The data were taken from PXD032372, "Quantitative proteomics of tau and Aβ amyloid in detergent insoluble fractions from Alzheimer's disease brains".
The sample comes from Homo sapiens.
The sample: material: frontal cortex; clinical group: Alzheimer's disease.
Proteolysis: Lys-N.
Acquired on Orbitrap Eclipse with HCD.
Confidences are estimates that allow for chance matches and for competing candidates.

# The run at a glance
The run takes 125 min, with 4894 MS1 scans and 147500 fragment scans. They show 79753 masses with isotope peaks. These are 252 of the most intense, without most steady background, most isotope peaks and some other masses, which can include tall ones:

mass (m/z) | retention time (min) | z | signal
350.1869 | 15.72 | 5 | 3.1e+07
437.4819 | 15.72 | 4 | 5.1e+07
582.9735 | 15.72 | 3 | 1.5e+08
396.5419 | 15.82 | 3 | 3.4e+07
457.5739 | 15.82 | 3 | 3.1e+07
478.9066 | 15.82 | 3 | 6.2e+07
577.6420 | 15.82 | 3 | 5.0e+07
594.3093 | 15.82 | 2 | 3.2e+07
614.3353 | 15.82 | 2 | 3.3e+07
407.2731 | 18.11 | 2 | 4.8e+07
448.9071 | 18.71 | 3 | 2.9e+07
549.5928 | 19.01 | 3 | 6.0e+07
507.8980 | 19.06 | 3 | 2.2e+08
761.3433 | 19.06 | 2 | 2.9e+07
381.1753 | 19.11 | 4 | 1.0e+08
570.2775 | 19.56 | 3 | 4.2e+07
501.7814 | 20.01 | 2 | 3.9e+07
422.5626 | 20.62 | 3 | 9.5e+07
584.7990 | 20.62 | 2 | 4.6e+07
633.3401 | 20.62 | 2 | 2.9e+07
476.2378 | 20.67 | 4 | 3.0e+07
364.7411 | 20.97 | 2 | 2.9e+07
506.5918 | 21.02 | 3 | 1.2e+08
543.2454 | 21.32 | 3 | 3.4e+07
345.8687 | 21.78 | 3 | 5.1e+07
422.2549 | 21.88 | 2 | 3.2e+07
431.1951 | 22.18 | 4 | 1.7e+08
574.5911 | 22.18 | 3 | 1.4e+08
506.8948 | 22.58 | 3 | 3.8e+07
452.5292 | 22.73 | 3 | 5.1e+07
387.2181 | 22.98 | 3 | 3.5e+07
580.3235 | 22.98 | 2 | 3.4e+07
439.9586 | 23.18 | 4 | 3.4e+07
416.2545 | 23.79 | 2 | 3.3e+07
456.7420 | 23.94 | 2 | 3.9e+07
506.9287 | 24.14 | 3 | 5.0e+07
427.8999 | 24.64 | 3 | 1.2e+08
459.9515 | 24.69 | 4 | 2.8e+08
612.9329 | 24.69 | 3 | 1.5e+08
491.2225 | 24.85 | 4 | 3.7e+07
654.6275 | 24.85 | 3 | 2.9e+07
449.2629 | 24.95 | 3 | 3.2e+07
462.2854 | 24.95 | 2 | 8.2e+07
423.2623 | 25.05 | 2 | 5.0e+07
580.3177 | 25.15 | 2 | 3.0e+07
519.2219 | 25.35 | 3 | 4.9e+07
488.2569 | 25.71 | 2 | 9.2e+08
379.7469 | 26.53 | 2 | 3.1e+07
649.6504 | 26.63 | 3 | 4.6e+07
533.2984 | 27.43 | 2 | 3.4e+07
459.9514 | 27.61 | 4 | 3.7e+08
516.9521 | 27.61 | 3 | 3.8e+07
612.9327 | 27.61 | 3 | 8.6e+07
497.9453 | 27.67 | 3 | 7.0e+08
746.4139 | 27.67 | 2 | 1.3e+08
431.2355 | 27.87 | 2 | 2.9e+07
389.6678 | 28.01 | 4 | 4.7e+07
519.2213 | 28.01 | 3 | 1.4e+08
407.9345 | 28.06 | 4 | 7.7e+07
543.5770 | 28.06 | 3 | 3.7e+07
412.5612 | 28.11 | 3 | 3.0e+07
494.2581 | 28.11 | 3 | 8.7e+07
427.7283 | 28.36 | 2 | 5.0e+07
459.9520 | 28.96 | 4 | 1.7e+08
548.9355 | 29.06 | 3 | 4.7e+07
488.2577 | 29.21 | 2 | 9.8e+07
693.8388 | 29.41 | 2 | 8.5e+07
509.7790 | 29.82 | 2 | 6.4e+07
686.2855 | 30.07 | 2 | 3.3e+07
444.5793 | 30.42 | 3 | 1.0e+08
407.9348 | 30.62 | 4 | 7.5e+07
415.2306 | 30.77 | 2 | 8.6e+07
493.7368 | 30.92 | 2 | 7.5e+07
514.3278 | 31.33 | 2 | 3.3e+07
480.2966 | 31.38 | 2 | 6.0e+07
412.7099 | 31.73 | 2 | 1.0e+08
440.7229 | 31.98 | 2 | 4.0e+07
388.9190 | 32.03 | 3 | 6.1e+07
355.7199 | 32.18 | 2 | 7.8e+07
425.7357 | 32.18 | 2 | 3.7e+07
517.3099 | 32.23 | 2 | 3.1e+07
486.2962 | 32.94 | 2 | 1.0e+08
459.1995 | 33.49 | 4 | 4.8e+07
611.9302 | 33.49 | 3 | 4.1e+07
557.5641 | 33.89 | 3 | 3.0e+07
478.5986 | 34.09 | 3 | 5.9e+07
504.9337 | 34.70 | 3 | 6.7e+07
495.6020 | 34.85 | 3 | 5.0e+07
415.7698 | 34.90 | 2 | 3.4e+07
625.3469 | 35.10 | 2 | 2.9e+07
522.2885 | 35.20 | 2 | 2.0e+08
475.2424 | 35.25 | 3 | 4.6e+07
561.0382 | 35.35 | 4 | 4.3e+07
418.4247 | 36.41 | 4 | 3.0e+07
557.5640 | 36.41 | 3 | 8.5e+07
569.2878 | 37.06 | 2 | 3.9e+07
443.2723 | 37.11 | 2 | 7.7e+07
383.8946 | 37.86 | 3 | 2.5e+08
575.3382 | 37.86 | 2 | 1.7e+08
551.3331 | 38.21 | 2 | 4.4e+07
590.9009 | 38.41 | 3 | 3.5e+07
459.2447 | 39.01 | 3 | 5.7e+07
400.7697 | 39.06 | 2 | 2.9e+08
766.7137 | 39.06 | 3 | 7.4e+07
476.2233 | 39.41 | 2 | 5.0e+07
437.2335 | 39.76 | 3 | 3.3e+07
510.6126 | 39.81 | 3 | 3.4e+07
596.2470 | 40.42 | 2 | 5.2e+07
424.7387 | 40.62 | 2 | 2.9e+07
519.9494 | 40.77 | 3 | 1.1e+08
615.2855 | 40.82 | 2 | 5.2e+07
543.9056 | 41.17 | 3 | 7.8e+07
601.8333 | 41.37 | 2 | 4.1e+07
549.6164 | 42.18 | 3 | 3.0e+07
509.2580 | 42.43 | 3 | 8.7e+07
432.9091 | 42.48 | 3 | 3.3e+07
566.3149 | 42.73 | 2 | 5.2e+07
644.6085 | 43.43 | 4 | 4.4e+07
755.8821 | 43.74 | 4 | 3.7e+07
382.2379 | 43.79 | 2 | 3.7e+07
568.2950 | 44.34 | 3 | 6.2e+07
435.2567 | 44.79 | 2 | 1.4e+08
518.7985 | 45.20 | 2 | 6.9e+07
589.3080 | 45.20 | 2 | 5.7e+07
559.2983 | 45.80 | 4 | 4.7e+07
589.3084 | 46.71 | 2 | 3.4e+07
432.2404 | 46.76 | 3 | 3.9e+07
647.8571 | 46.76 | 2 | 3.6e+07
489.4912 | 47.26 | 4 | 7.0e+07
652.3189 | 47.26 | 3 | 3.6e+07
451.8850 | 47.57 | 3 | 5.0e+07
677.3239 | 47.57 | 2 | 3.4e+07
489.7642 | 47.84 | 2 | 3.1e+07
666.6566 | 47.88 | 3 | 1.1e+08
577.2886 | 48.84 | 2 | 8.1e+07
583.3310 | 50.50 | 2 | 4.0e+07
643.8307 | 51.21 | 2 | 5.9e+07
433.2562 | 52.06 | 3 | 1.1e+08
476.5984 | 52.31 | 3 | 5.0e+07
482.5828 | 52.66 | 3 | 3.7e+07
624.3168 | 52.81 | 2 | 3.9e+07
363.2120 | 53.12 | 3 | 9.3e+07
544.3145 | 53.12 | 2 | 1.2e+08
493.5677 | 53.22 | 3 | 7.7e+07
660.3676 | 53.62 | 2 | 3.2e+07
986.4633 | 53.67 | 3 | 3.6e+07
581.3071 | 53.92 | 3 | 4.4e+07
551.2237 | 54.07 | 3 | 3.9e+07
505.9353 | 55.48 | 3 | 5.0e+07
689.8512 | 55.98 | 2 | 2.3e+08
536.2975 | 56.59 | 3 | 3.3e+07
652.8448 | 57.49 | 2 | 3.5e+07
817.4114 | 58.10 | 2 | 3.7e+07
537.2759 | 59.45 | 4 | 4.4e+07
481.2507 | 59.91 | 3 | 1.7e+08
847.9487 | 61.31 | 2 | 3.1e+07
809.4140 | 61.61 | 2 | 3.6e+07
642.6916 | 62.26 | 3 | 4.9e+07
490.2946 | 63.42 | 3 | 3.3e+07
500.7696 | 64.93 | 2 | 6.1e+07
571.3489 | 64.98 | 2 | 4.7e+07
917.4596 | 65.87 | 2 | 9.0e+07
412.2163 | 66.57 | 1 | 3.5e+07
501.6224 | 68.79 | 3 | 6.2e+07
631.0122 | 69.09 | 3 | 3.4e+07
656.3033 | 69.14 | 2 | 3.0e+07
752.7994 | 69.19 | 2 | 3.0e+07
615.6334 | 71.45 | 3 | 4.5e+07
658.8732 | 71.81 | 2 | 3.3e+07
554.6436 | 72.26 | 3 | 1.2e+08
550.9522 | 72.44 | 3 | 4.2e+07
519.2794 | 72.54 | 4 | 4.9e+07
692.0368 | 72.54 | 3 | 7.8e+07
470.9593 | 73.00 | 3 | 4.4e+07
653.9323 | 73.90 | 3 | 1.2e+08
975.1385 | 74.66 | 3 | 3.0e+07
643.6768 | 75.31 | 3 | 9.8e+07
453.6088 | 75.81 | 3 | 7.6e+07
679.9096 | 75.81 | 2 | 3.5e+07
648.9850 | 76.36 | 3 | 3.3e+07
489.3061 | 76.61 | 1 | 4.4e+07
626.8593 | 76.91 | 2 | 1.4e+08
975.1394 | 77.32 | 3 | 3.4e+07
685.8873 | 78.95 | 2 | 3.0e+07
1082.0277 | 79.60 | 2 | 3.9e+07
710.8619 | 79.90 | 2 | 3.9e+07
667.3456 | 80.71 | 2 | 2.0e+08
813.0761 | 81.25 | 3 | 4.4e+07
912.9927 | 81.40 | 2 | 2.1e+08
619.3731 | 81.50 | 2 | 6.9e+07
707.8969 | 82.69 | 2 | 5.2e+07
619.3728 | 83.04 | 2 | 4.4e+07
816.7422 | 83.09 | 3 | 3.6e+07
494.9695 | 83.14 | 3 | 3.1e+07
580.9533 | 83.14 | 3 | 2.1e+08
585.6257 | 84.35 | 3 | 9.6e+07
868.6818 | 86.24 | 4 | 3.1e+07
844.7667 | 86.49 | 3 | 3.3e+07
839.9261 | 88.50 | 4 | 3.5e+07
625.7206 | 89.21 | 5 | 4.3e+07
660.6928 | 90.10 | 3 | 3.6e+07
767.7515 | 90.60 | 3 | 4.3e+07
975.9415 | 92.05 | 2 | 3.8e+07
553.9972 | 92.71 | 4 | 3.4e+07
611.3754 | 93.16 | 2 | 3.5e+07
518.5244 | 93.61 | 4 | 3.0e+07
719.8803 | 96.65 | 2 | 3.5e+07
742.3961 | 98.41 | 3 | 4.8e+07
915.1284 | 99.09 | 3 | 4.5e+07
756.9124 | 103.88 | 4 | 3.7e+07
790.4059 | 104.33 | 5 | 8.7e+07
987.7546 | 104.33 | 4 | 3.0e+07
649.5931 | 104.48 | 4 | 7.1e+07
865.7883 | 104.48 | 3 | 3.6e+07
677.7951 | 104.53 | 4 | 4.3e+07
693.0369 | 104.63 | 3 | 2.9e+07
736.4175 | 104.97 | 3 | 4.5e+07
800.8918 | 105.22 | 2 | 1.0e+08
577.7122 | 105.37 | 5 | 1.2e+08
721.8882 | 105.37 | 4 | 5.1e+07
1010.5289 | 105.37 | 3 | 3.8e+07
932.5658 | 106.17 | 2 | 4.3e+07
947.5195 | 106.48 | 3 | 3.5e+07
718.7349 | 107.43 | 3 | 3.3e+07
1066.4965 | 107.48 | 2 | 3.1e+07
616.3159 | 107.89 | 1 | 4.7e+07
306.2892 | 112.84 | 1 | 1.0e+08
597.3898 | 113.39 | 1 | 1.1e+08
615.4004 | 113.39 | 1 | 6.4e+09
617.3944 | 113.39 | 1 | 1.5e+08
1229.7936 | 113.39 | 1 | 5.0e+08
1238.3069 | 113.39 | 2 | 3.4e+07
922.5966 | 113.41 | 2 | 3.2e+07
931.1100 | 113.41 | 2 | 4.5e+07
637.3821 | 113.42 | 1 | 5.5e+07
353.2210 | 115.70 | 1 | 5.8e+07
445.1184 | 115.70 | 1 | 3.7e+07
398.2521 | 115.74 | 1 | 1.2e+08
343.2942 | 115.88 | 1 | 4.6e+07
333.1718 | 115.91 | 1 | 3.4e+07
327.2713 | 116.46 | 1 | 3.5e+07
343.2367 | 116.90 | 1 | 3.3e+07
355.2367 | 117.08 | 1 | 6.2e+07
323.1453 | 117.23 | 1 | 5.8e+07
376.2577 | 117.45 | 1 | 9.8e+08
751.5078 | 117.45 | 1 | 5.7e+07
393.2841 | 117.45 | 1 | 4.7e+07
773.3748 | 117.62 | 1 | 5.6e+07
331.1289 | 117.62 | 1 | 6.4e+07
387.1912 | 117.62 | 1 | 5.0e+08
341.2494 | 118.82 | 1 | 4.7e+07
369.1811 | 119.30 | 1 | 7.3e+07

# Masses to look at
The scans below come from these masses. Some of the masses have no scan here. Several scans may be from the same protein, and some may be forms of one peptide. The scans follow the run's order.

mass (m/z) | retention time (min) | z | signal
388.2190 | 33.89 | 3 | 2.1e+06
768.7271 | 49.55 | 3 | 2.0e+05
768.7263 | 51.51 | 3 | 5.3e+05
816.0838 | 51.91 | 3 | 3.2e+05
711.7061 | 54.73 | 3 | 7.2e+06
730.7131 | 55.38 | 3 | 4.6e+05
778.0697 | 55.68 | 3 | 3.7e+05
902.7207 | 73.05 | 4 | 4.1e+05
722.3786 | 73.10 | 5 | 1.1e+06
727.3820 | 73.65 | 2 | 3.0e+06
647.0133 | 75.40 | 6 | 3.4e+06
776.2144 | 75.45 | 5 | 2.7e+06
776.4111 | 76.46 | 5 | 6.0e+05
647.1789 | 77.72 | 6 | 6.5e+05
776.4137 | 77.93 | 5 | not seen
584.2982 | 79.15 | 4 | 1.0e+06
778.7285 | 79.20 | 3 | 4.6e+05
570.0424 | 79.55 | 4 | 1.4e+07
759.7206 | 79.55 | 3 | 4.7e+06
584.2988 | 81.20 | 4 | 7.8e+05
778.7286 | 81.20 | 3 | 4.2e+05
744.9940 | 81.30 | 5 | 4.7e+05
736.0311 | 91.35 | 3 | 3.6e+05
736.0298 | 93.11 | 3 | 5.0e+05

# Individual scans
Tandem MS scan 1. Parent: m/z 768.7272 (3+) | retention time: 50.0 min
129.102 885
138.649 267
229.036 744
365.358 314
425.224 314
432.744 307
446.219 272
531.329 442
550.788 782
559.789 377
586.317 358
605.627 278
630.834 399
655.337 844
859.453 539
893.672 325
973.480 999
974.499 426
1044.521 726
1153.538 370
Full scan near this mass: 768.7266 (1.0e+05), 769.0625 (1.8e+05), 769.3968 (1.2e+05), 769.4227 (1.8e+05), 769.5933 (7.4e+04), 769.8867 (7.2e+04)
Peptide: KPSQDVPPPATAAAGGPPH(cam)PQLN
Posterior probability: 35%
Also possible: none in contention
Protein: Synapsin-1 (SYN1, P17600), if the peptide is right
Fragment annotation:
- b8++, 425.22
- b11-H2O++, 550.79
- b11++, 559.79
- b12-H2O++, 586.32
- b13++, 630.83
- b6, 655.34
- y7, 859.45
- y9, 973.48
- y10, 1044.52

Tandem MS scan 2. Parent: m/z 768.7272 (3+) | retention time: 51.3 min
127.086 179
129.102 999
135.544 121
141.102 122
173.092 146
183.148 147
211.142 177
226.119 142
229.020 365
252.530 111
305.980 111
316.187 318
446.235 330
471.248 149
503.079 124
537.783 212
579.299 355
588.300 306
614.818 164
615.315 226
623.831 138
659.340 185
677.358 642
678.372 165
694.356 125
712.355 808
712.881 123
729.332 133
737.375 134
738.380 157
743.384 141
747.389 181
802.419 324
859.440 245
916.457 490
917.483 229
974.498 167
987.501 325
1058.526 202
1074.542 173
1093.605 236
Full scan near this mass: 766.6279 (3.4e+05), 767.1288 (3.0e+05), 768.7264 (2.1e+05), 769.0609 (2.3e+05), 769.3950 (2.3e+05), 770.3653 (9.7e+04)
Peptide: KPSQD(cam)VPPPATAAAGGPPHPQLN
Posterior probability: 30%
Also possible: none in contention
Protein: Synapsin-1 (SYN1, P17600), if the peptide is right
Fragment annotation:
- int(AT), 173.09
- int(PQ), 226.12
- y4, 471.25
- b10++, 537.78
- b11-H2O++, 579.30
- b11++, 588.30
- b12-H2O++, 614.82
- b12-NH3++, 615.32
- b12++, 623.83
- b13++, 659.34
- b6-H2O, 694.36
- b6, 712.36
- b16-NH3++, 743.38
- y7, 802.42
- y8, 859.44
- y9, 916.46
- b19++, 917.48
- y10, 987.50
- y11, 1058.53
- b10, 1074.54

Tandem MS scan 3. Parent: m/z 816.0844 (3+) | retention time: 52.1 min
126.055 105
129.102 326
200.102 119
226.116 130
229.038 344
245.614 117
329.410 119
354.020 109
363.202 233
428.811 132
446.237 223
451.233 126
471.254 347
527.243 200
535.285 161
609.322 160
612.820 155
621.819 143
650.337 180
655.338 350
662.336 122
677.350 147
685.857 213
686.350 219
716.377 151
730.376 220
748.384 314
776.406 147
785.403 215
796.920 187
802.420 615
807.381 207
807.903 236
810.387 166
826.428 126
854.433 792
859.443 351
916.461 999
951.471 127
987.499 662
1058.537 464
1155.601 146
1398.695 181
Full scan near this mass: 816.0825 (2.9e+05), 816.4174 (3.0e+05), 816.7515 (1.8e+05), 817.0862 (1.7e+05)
Peptide: AQKPSQDVPPPATAAAGGPPHPQLN
Posterior probability: 90%
Also possible: none in contention
Protein: Synapsin-1 (SYN1, P17600)
Fragment annotation:
- b2, 200.10
- int(PQ), 226.12
- int(PPPA), 363.20
- y4, 471.25
- int(PSQDV), 527.24
- int(PPPATA), 535.29
- b13-H2O++, 650.34
- b14-H2O++, 685.86
- b14-NH3++, 686.35
- b15++, 730.38
- y16++, 748.38
- y7-NH3, 785.40
- y17++, 796.92
- y7, 802.42
- b8, 854.43
- y8, 859.44
- y9, 916.46
- b9, 951.47
- y10, 987.50
- y11, 1058.54
- y15, 1398.70

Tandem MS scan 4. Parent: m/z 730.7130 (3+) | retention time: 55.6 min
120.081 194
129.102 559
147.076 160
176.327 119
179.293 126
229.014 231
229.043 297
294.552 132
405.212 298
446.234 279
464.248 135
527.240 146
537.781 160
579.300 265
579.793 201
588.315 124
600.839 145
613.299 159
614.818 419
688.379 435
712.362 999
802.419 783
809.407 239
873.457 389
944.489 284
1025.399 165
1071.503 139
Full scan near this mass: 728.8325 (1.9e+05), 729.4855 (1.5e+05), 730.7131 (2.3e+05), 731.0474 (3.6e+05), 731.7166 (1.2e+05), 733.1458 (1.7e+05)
Peptide: KPSQD(cam)VPPPATAAAGGPPHPQL
Posterior probability: 30%
Also possible: none in contention
Protein: Synapsin-1 (SYN1, P17600), if the peptide is right
Fragment annotation:
- b7++, 405.21
- int(PPPAT), 464.25
- b10++, 537.78
- b11-H2O++, 579.30
- b11-NH3++, 579.79
- b5, 613.30
- b12-H2O++, 614.82
- y6, 688.38
- b6, 712.36
- y8, 802.42
- b7, 809.41
- y9, 873.46
- y10, 944.49

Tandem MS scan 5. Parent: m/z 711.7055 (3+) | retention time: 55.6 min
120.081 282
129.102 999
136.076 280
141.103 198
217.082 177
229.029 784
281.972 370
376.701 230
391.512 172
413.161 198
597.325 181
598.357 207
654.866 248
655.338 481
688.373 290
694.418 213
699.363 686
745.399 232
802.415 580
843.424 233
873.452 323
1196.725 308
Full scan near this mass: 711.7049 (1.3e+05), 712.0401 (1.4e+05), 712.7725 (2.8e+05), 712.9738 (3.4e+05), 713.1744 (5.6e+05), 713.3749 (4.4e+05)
Peptide: KPSQDVPPPATAAAGGPPHPQL
Posterior probability: 90%
Also possible: none in contention
Protein: Synapsin-1 (SYN1, P17600)
Fragment annotation:
- b7++, 376.70
- b6, 655.34
- y6, 688.37
- y7, 745.40
- y8, 802.42
- y9, 873.45

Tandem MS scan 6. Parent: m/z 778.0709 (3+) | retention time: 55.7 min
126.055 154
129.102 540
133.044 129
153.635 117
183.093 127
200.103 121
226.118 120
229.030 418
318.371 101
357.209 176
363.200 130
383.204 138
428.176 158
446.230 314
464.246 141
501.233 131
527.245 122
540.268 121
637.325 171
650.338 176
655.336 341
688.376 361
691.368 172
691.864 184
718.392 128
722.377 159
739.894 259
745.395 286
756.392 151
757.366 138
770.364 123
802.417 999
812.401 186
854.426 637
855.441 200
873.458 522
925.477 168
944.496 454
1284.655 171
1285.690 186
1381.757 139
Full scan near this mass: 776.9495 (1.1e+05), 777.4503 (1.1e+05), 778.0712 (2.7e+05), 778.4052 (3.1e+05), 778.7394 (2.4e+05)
Relative to scan 3, this peptide measures about 114.04 Da lighter. The peaks in common include scan 3's b2 and b8. Shifted by that mass: that scan's y4 to 357.21 (y3 here), y7 to 688.38 (y6 here), y8 to 745.40 (y7 here), y9 to 802.42 (y8 here), y10 to 873.46 (y9 here).
Peptide: AQKPSQDVPPPATAAAGGPPHPQL
Posterior probability: 90%
Also possible: none in contention
Protein: Synapsin-1 (SYN1, P17600)
Fragment annotation:
- b2, 200.10
- int(PQ), 226.12
- y3, 357.21
- int(PPPA), 363.20
- int(PSQD), 428.18
- y10-NH3++, 464.25
- int(PSQDV), 527.25
- b13-H2O++, 650.34
- y6, 688.38
- y15++, 691.37
- y15++ M+1, 691.86
- y16++, 739.89
- y7, 745.40
- y8, 802.42
- b8, 854.43
- y9, 873.46
- y10, 944.50
- y14, 1284.66

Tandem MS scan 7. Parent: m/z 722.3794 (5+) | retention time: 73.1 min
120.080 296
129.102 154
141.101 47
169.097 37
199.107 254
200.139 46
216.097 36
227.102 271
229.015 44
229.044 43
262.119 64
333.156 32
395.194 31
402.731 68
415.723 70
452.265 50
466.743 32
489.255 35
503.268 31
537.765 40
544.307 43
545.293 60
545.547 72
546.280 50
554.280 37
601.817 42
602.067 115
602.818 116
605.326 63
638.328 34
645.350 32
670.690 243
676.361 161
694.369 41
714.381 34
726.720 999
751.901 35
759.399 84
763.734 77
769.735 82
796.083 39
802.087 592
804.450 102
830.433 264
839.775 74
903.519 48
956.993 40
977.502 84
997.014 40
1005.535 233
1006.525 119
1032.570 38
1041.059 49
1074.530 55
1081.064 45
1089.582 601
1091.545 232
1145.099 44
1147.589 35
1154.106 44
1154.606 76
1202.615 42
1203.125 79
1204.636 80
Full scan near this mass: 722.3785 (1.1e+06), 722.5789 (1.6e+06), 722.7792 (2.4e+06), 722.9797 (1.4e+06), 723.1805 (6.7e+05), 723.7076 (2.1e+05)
Peptide: KSQSLTNAFNLPEPAPPRPSLSQDEVKAETIRS
Posterior probability: 99%
Also possible: none in contention
Protein: Synapsin-1 (SYN1, P17600)
Fragment annotation:
- Imm-F, 120.08
- int(PA-CO), 141.10
- int(PA), 169.10
- b2-NH3, 199.11
- int(KA), 200.14
- int(SQ), 216.10
- int(PE), 227.10
- int(FN), 262.12
- int(NAF), 333.16
- int(PEPA), 395.19
- y7++, 402.73
- b8++, 415.72
- y8++, 452.27
- b9++, 489.26
- b10-NH3++, 537.77
- b5, 544.31
- b10++, 546.28
- b11++, 602.82
- y5, 605.33
- y11++, 638.33
- b6, 645.35
- y18+++, 670.69
- y6, 676.36
- y19+++, 694.37
- y20+++, 726.72
- b7, 759.40
- y21+++, 769.74
- y22+++, 802.09
- y7, 804.45
- b8, 830.43
- y23+++, 839.78
- y8, 903.52
- y17++, 956.99
- b9, 977.50
- y18-NH3++, 997.01
- y18++, 1005.54
- y9, 1032.57
- y19++, 1041.06
- b10-NH3, 1074.53
- y20-NH3++, 1081.06
- y20++, 1089.58
- b10, 1091.55
- y21-H2O++, 1145.10
- y10, 1147.59
- y21++, 1154.11
- y21++ M+1, 1154.61
- y22++, 1202.62
- y22++ M+1, 1203.13
- b11, 1204.64

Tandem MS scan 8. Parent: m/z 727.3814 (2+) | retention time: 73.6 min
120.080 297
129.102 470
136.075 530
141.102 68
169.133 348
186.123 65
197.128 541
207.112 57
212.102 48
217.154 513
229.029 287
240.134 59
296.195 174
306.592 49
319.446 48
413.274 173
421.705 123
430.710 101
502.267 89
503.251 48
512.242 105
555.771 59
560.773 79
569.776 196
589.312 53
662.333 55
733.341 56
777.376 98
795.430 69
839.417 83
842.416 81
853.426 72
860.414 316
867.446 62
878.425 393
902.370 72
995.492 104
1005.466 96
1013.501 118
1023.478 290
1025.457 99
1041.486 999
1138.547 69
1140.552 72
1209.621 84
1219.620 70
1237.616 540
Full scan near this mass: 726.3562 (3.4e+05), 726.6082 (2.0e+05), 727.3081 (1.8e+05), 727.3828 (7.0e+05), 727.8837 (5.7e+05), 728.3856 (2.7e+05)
Peptide: KEMLSSTTYPVVV
Posterior probability: 99%
Also possible: none in contention
Protein: Synapsin-1 (SYN1, P17600)
Fragment annotation:
- Imm-Y, 136.08
- int(PV-CO), 169.13
- int(PV), 197.13
- y2, 217.15
- b2-H2O, 240.13
- int(PVV), 296.20
- y4, 413.27
- b8-H2O++, 430.71
- b4, 502.27
- b9-H2O++, 512.24
- b10-H2O++, 560.77
- b10++, 569.78
- b7, 777.38
- b8-H2O, 860.41
- b8, 878.43
- b9-H2O, 1023.48
- b9, 1041.49
- b10, 1138.55
- a11, 1209.62
- b11, 1237.62

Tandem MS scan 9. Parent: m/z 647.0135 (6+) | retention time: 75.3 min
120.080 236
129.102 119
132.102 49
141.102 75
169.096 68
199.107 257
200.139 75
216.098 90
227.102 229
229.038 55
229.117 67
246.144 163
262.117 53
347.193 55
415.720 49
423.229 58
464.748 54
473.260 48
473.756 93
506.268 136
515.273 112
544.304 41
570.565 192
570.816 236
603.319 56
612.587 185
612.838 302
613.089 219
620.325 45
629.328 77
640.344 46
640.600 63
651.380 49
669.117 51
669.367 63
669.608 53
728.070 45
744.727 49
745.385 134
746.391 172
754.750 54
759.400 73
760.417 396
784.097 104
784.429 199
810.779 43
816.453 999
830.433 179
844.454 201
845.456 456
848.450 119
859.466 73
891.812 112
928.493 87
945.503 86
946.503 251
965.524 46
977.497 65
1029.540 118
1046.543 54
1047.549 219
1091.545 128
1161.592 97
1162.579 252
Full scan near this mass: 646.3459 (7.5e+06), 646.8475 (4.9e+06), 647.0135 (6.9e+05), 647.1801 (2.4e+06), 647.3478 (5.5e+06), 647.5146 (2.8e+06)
Against scan 7, the neutral mass is about 269.18 Da heavier. Recurring here: that scan's b5, b7, b8, b8++, b9 and b10. Shifted by that mass, divided by the ion's charge: scan 7's y18+++ to 760.42 (y20+++ here), y19+++ to 784.10 (y21+++ here), y21+++ to 859.47 (y23+++ here), y22+++ to 891.81 (y24+++ here).
Peptide: KSQSLTNAFNLPEPAPPRPSLSQDEVKAETIRSLR
Posterior probability: 90%
Also possible: none in contention
Protein: Synapsin-1 (SYN1, P17600)
Fragment annotation:
- Imm-F, 120.08
- b2-NH3, 199.11
- b8++, 415.72
- b5, 544.30
- y11++, 651.38
- y19+++, 728.07
- b7, 759.40
- y20+++, 760.42
- y21+++, 784.10
- y21+++ M+1, 784.43
- y14++, 816.45
- b8, 830.43
- b16++, 848.45
- y23+++, 859.47
- y24+++, 891.81
- b9, 977.50
- b10, 1091.55
Likely also present: KGPFTDVVTTNL (2+), giving y1 132.10, y2 246.14, y3 347.19, b7 745.39, b8 844.45, b9 945.50, b10 1046.54

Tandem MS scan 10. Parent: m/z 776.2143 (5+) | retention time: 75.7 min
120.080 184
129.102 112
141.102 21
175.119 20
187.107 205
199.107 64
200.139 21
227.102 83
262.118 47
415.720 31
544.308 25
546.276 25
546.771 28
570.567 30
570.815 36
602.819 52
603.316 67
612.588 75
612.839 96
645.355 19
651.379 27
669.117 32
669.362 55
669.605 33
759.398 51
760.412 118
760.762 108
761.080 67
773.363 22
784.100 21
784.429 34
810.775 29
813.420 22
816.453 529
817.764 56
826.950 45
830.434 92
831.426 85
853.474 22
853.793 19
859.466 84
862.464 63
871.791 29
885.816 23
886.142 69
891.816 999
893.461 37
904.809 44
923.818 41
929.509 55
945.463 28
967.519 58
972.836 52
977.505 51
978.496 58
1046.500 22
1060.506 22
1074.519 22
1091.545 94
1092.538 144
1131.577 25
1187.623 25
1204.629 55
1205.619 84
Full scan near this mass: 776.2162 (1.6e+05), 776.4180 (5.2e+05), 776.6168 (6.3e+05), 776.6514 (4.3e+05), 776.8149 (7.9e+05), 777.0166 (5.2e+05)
Same neutral mass as scan 9, at another charge and at about the same time. The peaks in common include scan 9's b8++, b9, b10, y11++, y20+++, y21+++, y23+++ and y24+++.
Peptide: KSQSLTNAFNLPEPAPPRPSLSQDEVKAETIRSLR
Posterior probability: 90%
Also possible: none in contention
Protein: Synapsin-1 (SYN1, P17600)
Fragment annotation:
- Imm-F, 120.08
- y1, 175.12
- b2-NH3, 199.11
- int(KA), 200.14
- int(PE), 227.10
- int(FN), 262.12
- b8++, 415.72
- b5, 544.31
- b10++, 546.28
- b11++, 602.82
- b11++ M+1, 603.32
- b6, 645.36
- y11++, 651.38
- b7, 759.40
- y20+++, 760.41
- y21+++, 784.10
- y21+++ M+1, 784.43
- b8, 830.43
- y23+++, 859.47
- y24+++, 891.82
- y25+++, 929.51
- y26+++, 967.52
- b9, 977.51
- b10-NH3, 1074.52
- b10, 1091.55
- b11, 1204.63

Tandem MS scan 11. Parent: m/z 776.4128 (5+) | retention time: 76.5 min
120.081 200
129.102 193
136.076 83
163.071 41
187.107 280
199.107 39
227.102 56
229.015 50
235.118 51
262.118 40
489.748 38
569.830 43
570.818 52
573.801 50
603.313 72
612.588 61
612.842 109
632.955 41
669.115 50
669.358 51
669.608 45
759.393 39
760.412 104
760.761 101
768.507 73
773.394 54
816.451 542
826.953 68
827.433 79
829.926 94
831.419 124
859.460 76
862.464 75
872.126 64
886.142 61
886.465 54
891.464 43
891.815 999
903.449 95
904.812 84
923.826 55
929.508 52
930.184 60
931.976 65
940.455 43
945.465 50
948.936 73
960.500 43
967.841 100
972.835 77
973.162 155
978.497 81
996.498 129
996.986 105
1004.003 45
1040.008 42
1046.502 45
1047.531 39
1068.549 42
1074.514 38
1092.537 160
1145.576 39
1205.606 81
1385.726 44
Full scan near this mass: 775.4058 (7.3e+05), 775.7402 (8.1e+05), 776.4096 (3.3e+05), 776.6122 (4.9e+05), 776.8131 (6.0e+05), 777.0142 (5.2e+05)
Peptide: KSQSLTN(deam)AFNLPEPAPPRPSLSQDEVKAETIRSLR
Posterior probability: 40%
Also possible: KSQ(deam)SLTNAFNLPEPAPPRPSLSQDEVKAETIRSLR (15%)
Same sequence; the site is what is uncertain.
Protein: Synapsin-1 (SYN1, P17600), if the peptide is right
Fragment annotation for the leading candidate:
- Imm-F, 120.08
- b2-NH3, 199.11
- int(PE), 227.10
- int(FN), 262.12
- b9++, 489.75
- b11++, 603.31
- y20+++, 760.41
- y14++, 816.45
- b8, 831.42
- y23+++, 859.46
- y24+++, 891.82
- y25+++, 929.51
- b9, 978.50
- b10-H2O, 1074.51
- b10, 1092.54
- b11, 1205.61

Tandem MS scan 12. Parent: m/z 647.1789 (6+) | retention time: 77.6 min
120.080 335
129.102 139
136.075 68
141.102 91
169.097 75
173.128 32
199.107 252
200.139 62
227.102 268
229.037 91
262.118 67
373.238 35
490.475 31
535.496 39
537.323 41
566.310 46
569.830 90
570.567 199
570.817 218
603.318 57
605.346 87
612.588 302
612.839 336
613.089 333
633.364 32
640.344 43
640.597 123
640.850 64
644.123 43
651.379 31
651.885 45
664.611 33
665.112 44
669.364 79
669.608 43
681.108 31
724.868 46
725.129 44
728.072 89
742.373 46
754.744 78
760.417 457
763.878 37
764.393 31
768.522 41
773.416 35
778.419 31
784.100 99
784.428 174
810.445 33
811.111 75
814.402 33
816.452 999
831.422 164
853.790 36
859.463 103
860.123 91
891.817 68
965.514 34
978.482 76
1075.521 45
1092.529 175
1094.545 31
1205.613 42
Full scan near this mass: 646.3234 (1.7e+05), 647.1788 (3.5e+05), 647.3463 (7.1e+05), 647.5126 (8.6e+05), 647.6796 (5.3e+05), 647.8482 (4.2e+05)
Compared with scan 9, the neutral mass is about 0.99 Da heavier. The peaks in common include that scan's y11++, y19+++, y20+++, y21+++, y23+++ and y24+++. Shifted by that mass: scan 9's b8 to 831.42, b9 to 978.48, b10 to 1092.53.
Peptide: KSQSLTN(deam)AFNLPEPAPPRPSLSQDEVKAETIRSLR
Posterior probability: 60%
Also possible: KSQ(deam)SLTNAFNLPEPAPPRPSLSQDEVKAETIRSLR (20%)
Same sequence; the site is what is uncertain.
Protein: Synapsin-1 (SYN1, P17600), if the peptide is right
Fragment annotation for the leading candidate:
- Imm-F, 120.08
- int(PA-CO), 141.10
- int(PA), 169.10
- b2-NH3, 199.11
- int(KA), 200.14
- int(PE), 227.10
- int(FN), 262.12
- y6++, 373.24
- y9++, 537.32
- b11++, 603.32
- y11++, 651.38
- y11++ M+1, 651.89
- y19+++, 728.07
- b7-H2O, 742.37
- y20+++, 760.42
- y21+++, 784.10
- y21+++ M+1, 784.43
- b8-NH3, 814.40
- b8, 831.42
- y23+++, 859.46
- y24+++, 891.82
- b9, 978.48
- b10-NH3, 1075.52
- b10, 1092.53
- b11, 1205.61

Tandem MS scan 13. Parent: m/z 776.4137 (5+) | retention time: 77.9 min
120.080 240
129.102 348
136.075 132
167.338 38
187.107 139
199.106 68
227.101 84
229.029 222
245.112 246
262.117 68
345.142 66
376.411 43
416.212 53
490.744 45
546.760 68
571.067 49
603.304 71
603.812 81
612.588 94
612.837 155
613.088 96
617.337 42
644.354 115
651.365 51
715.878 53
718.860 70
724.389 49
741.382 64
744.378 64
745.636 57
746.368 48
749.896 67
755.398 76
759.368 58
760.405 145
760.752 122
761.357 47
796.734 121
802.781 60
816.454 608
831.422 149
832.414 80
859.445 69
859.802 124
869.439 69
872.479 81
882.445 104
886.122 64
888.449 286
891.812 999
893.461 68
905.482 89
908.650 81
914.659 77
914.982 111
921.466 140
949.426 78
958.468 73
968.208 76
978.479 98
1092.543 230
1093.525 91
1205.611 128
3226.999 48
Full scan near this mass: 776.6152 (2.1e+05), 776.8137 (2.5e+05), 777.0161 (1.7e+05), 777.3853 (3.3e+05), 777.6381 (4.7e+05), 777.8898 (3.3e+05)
Peptide: KSQSLTN(deam)AFNLPEPAPPRPSLSQDEVKAETIRSLR
Posterior probability: 35%
Also possible: KSQ(deam)SLTNAFNLPEPAPPRPSLSQDEVKAETIRSLR (20%)
Same sequence; the site is what is uncertain.
Protein: Synapsin-1 (SYN1, P17600), if the peptide is right
Fragment annotation for the leading candidate:
- Imm-F, 120.08
- b2-NH3, 199.11
- b8++, 416.21
- b10++, 546.76
- b11++, 603.30
- b11++ M+1, 603.81
- y14++, 816.45
- b8, 831.42
- b17-H2O++, 888.45
- y24+++, 891.81
- b9, 978.48
- b10, 1092.54
- b11, 1205.61

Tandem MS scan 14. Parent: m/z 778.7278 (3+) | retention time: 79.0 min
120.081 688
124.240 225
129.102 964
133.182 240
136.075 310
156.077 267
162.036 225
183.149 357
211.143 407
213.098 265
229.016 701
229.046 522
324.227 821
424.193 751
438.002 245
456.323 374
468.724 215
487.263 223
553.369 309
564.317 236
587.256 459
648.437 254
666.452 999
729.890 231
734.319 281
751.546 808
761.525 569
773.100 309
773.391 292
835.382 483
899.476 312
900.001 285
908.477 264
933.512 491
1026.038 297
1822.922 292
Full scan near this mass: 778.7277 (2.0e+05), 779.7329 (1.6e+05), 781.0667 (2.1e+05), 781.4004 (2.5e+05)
Peptide: KKLGTEEFPLIDQTFYPNH(cam)
Posterior probability: 40%
Also possible: none in contention
Protein: Synapsin-1 (SYN1, P17600), if the peptide is right
Fragment annotation:
- Imm-F, 120.08
- b2++, 129.10
- Imm-Y, 136.08
- y1, 213.10
- int(PLI), 324.23
- y3, 424.19
- y4, 587.26
- y5, 734.32

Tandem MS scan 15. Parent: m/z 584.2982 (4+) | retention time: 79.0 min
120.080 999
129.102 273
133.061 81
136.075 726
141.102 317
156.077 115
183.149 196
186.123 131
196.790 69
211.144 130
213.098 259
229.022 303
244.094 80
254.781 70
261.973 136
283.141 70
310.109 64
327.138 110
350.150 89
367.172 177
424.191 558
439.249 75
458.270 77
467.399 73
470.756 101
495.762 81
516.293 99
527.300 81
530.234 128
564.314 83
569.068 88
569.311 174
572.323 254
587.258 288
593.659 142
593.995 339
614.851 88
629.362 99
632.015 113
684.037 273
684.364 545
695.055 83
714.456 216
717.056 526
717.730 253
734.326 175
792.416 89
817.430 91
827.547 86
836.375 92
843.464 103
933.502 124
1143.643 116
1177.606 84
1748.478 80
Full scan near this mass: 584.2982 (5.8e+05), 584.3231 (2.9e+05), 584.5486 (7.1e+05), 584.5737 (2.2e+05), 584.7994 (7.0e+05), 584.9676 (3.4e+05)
Peptide: KKLGTEEFPLIDQTFYPNH(cam)
Posterior probability: 40%
Also possible: none in contention
Protein: Synapsin-1 (SYN1, P17600), if the peptide is right
Fragment annotation:
- Imm-F, 120.08
- b2++, 129.10
- Imm-Y, 136.08
- y1, 213.10
- y2, 327.14
- y3, 424.19
- b10++, 572.32
- y4, 587.26
- y5, 734.33
- b14-NH3++, 792.42
- b8, 933.50
- b10, 1143.64

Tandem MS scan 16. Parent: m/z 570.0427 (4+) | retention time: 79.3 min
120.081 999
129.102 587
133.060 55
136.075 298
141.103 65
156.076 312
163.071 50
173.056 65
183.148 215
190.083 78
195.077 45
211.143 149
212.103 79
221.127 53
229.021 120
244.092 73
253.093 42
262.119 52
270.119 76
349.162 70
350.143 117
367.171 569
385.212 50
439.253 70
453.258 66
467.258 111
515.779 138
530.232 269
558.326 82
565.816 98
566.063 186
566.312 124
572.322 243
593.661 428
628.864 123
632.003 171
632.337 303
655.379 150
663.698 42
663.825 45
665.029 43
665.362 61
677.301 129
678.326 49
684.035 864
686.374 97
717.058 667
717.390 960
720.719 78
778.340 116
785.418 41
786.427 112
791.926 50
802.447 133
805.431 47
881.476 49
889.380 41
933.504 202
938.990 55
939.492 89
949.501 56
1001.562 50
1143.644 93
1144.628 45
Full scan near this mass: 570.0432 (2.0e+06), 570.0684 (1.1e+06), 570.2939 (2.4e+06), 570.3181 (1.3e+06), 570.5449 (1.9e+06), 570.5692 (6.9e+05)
Peptide: KKLGTEEFPLIDQTFYPNH
Posterior probability: 99%
Also possible: none in contention
Protein: Synapsin-1 (SYN1, P17600)
Fragment annotation:
- Imm-F, 120.08
- b2++, 129.10
- Imm-Y, 136.08
- y1, 156.08
- int(PL-CO), 183.15
- int(PL), 211.14
- int(PN), 212.10
- int(DQ), 244.09
- y2-NH3, 253.09
- y2, 270.12
- y3-H2O, 349.16
- y3-NH3, 350.14
- y3, 367.17
- b7-NH3++, 385.21
- int(PLID), 439.25
- b8++, 467.26
- b9++, 515.78
- y4, 530.23
- b10++, 572.32
- b11++, 628.86
- y11-H2O++, 663.83
- y5, 677.30
- b12++, 686.37
- y6, 778.34
- b7, 786.43
- b14-H2O++, 791.93
- y7-NH3, 889.38
- b8, 933.50
- b10, 1143.64

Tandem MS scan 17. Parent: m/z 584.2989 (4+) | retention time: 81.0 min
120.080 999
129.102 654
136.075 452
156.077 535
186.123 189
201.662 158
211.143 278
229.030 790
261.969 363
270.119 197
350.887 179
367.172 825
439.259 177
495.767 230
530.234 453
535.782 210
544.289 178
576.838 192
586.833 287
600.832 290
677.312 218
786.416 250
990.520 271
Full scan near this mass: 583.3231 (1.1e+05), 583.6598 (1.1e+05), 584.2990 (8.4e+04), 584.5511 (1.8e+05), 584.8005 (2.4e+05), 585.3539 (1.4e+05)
Peptide: (cam)-KKLGTEEFPLIDQTFYPNH
Posterior probability: 25%
Also possible: KK(cam)LGTEEFPLIDQTFYPNH (15%); KKLGTE(cam)EFPLIDQTFYPNH (10%); KKLGTEE(cam)FPLIDQTFYPNH (10%)
Same sequence; the site is what is uncertain.
Protein: Synapsin-1 (SYN1, P17600), if the peptide is right
Fragment annotation for the leading candidate:
- Imm-F, 120.08
- Imm-Y, 136.08
- y1, 156.08
- b1, 186.12
- int(PL), 211.14
- y2, 270.12
- y3, 367.17
- b8++, 495.77
- y4, 530.23
- b9-NH3++, 535.78
- b9++, 544.29
- b10++, 600.83
- y5, 677.31
- b8, 990.52

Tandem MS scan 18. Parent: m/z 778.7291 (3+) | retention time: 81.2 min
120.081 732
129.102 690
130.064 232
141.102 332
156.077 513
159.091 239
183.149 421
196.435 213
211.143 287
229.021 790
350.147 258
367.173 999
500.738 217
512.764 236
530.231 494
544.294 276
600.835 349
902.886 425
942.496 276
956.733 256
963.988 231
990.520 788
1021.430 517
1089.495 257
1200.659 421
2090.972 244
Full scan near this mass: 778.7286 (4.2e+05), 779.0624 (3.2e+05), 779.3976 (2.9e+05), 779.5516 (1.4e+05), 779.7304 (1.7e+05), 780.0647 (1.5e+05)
Peptide: KK(cam)LGTEEFPLIDQTFYPNH
Posterior probability: 15%
Also possible: KKLGTEE(cam)FPLIDQTFYPNH (10%); KKLGTE(cam)EFPLIDQTFYPNH (10%)
Same sequence; the site is what is uncertain.
Protein: Synapsin-1 (SYN1, P17600), if the peptide is right
Fragment annotation for the leading candidate:
- Imm-F, 120.08
- y1, 156.08
- int(PL-CO), 183.15
- int(PL), 211.14
- y3-NH3, 350.15
- y3, 367.17
- y4, 530.23
- b9++, 544.29
- b10++, 600.84
- b8, 990.52
- y8, 1021.43
- b10, 1200.66

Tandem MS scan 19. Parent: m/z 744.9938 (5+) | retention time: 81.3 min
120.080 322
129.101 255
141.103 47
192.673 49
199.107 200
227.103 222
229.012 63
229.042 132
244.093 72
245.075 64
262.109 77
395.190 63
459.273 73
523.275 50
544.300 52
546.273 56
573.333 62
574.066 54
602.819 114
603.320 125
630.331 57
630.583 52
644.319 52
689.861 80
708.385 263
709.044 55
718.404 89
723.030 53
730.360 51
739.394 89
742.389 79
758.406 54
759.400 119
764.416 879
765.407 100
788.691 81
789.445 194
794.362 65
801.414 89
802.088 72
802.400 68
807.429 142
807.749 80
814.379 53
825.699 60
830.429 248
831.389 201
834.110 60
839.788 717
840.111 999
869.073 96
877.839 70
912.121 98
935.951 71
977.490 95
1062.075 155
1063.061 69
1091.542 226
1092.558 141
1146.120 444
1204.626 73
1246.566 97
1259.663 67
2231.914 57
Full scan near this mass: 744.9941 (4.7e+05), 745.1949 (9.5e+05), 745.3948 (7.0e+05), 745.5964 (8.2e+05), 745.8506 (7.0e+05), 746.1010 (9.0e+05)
Against scan 7, the neutral mass is about 113.07 Da heavier. Recurring here: that scan's b5, b7, b8, b9, b10, b10++, b11 and b11++. Shifted by that mass, divided by the ion's charge: that scan's y5 to 718.40 (y6 here), y6 to 789.45 (y7 here), y7++ to 459.27 (y8++ here), y18++ to 1062.08 (y19++ here), y18+++ to 708.39 (y19+++ here).
Peptide: KSQSLTNAFNLPEPAPPRPSLSQDEVKAETIRSL
Posterior probability: 90%
Also possible: none in contention
Protein: Synapsin-1 (SYN1, P17600)
Fragment annotation:
- Imm-F, 120.08
- b2-NH3, 199.11
- int(PE), 227.10
- int(QD), 244.09
- int(DE), 245.08
- int(PEPA), 395.19
- y8++, 459.27
- b5, 544.30
- b10++, 546.27
- y10++, 573.33
- b11++, 602.82
- b11++ M+1, 603.32
- y19+++, 708.39
- y6, 718.40
- b7, 759.40
- y21+++, 764.42
- y7, 789.45
- y22+++, 807.43
- b8, 830.43
- y23+++, 839.79
- b9, 977.49
- y19++, 1062.08
- b10, 1091.54
- y21++, 1146.12
- b11, 1204.63

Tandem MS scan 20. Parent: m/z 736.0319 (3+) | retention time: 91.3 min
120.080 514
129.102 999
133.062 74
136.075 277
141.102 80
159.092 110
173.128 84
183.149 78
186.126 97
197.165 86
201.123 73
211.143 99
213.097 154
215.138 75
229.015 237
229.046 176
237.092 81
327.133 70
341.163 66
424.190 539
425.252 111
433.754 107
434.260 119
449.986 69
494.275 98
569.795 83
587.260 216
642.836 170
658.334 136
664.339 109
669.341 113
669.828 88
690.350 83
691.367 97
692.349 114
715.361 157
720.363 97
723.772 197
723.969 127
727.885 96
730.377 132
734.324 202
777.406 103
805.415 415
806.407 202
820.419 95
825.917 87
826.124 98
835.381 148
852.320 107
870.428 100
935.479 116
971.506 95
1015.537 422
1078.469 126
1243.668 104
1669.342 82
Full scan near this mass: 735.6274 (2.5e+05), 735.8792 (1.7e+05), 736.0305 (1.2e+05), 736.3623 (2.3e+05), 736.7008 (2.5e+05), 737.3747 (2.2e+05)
Peptide: KLGTEEFPLIDQTFYPNH(cam)
Posterior probability: 90%
Also possible: none in contention
Protein: Synapsin-1 (SYN1, P17600)
Fragment annotation:
- Imm-F, 120.08
- Imm-Y, 136.08
- b3-H2O++, 141.10
- y1, 213.10
- y3, 424.19
- y4, 587.26
- b6, 658.33
- y11-H2O++, 692.35
- b13-H2O++, 727.89
- y5, 734.32
- b7, 805.42
- y6, 835.38
- b9, 1015.54
- y8, 1078.47
- b11, 1243.67

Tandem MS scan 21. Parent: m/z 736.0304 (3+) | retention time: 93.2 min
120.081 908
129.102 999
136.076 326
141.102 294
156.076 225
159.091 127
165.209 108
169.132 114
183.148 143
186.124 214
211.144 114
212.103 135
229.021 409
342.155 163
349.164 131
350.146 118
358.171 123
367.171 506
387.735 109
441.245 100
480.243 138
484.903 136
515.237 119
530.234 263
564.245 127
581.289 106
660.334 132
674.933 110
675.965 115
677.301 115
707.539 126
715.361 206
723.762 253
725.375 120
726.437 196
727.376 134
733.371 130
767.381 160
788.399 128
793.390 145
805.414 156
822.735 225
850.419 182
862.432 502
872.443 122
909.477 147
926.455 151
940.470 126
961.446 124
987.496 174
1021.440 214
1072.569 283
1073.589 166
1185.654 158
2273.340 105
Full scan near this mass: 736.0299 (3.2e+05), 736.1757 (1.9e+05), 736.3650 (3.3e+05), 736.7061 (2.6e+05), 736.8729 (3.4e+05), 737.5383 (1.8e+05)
Peptide: KLGTEE(cam)FPLIDQTFYPNH
Posterior probability: 25%
Also possible: KLGTE(cam)EFPLIDQTFYPNH (25%); K(cam)LGTEEFPLIDQTFYPNH (10%); (cam)-KLGTEEFPLIDQTFYPNH (10%)
Same sequence; the site is what is uncertain.
Protein: Synapsin-1 (SYN1, P17600), if the peptide is right
Fragment annotation for the leading candidate:
- Imm-F, 120.08
- Imm-Y, 136.08
- b3-H2O++, 141.10
- y1, 156.08
- y3-H2O, 349.16
- y3-NH3, 350.15
- y3, 367.17
- b8++, 480.24
- y4, 530.23
- y5, 677.30
- b6, 715.36
- b7, 862.43
- y8, 1021.44
- b9, 1072.57
- b10, 1185.65

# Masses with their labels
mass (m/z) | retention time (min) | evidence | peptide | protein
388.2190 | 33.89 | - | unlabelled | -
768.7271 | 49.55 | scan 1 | KPSQDVPPPATAAAGGPPH(cam)PQLN (only a guess) | SYN1, if the peptide is right
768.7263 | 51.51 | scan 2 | KPSQD(cam)VPPPATAAAGGPPHPQLN (only a guess) | SYN1, if the peptide is right
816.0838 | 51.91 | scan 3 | AQKPSQDVPPPATAAAGGPPHPQLN | SYN1
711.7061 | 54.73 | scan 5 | KPSQDVPPPATAAAGGPPHPQL | SYN1
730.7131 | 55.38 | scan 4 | KPSQD(cam)VPPPATAAAGGPPHPQL (only a guess) | SYN1, if the peptide is right
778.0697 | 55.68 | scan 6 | AQKPSQDVPPPATAAAGGPPHPQL | SYN1
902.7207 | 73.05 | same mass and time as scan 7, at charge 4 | KSQSLTNAFNLPEPAPPRPSLSQDEVKAETIRS | SYN1
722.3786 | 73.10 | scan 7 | KSQSLTNAFNLPEPAPPRPSLSQDEVKAETIRS | SYN1
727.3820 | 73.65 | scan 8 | KEMLSSTTYPVVV | SYN1
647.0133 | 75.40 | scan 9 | KSQSLTNAFNLPEPAPPRPSLSQDEVKAETIRSLR | SYN1
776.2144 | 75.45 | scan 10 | KSQSLTNAFNLPEPAPPRPSLSQDEVKAETIRSLR | SYN1
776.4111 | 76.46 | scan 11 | KSQSLTN(deam)AFNLPEPAPPRPSLSQDEVKAETIRSLR (only a guess) | SYN1, if the peptide is right
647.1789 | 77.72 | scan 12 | KSQSLTN(deam)AFNLPEPAPPRPSLSQDEVKAETIRSLR (uncertain) | SYN1, if the peptide is right
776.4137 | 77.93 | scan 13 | KSQSLTN(deam)AFNLPEPAPPRPSLSQDEVKAETIRSLR (only a guess) | SYN1, if the peptide is right
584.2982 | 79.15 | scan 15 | KKLGTEEFPLIDQTFYPNH(cam) (only a guess) | SYN1, if the peptide is right
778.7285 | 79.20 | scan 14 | KKLGTEEFPLIDQTFYPNH(cam) (only a guess) | SYN1, if the peptide is right
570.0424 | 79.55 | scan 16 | KKLGTEEFPLIDQTFYPNH | SYN1
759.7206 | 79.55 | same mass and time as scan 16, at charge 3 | KKLGTEEFPLIDQTFYPNH | SYN1
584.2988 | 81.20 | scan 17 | (cam)-KKLGTEEFPLIDQTFYPNH (only a guess) | SYN1, if the peptide is right
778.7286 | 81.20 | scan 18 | KK(cam)LGTEEFPLIDQTFYPNH (only a guess) | SYN1, if the peptide is right
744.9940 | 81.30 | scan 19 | KSQSLTNAFNLPEPAPPRPSLSQDEVKAETIRSL | SYN1
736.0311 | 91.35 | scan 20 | KLGTEEFPLIDQTFYPNH(cam) | SYN1
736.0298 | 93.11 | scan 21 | KLGTEE(cam)FPLIDQTFYPNH (only a guess) | SYN1, if the peptide is right

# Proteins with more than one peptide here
- Scans 3, 5, 6, 7, 8, 9, 10, 16, 19 and 20: 9 peptides of Synapsin-1 (SYN1, P17600). These scans cover residues 237-268 and 637-696 of its 705 residues. Scans 1, 2, 4, 11, 12, 13, 14, 15, 17, 18 and 21 may belong here too.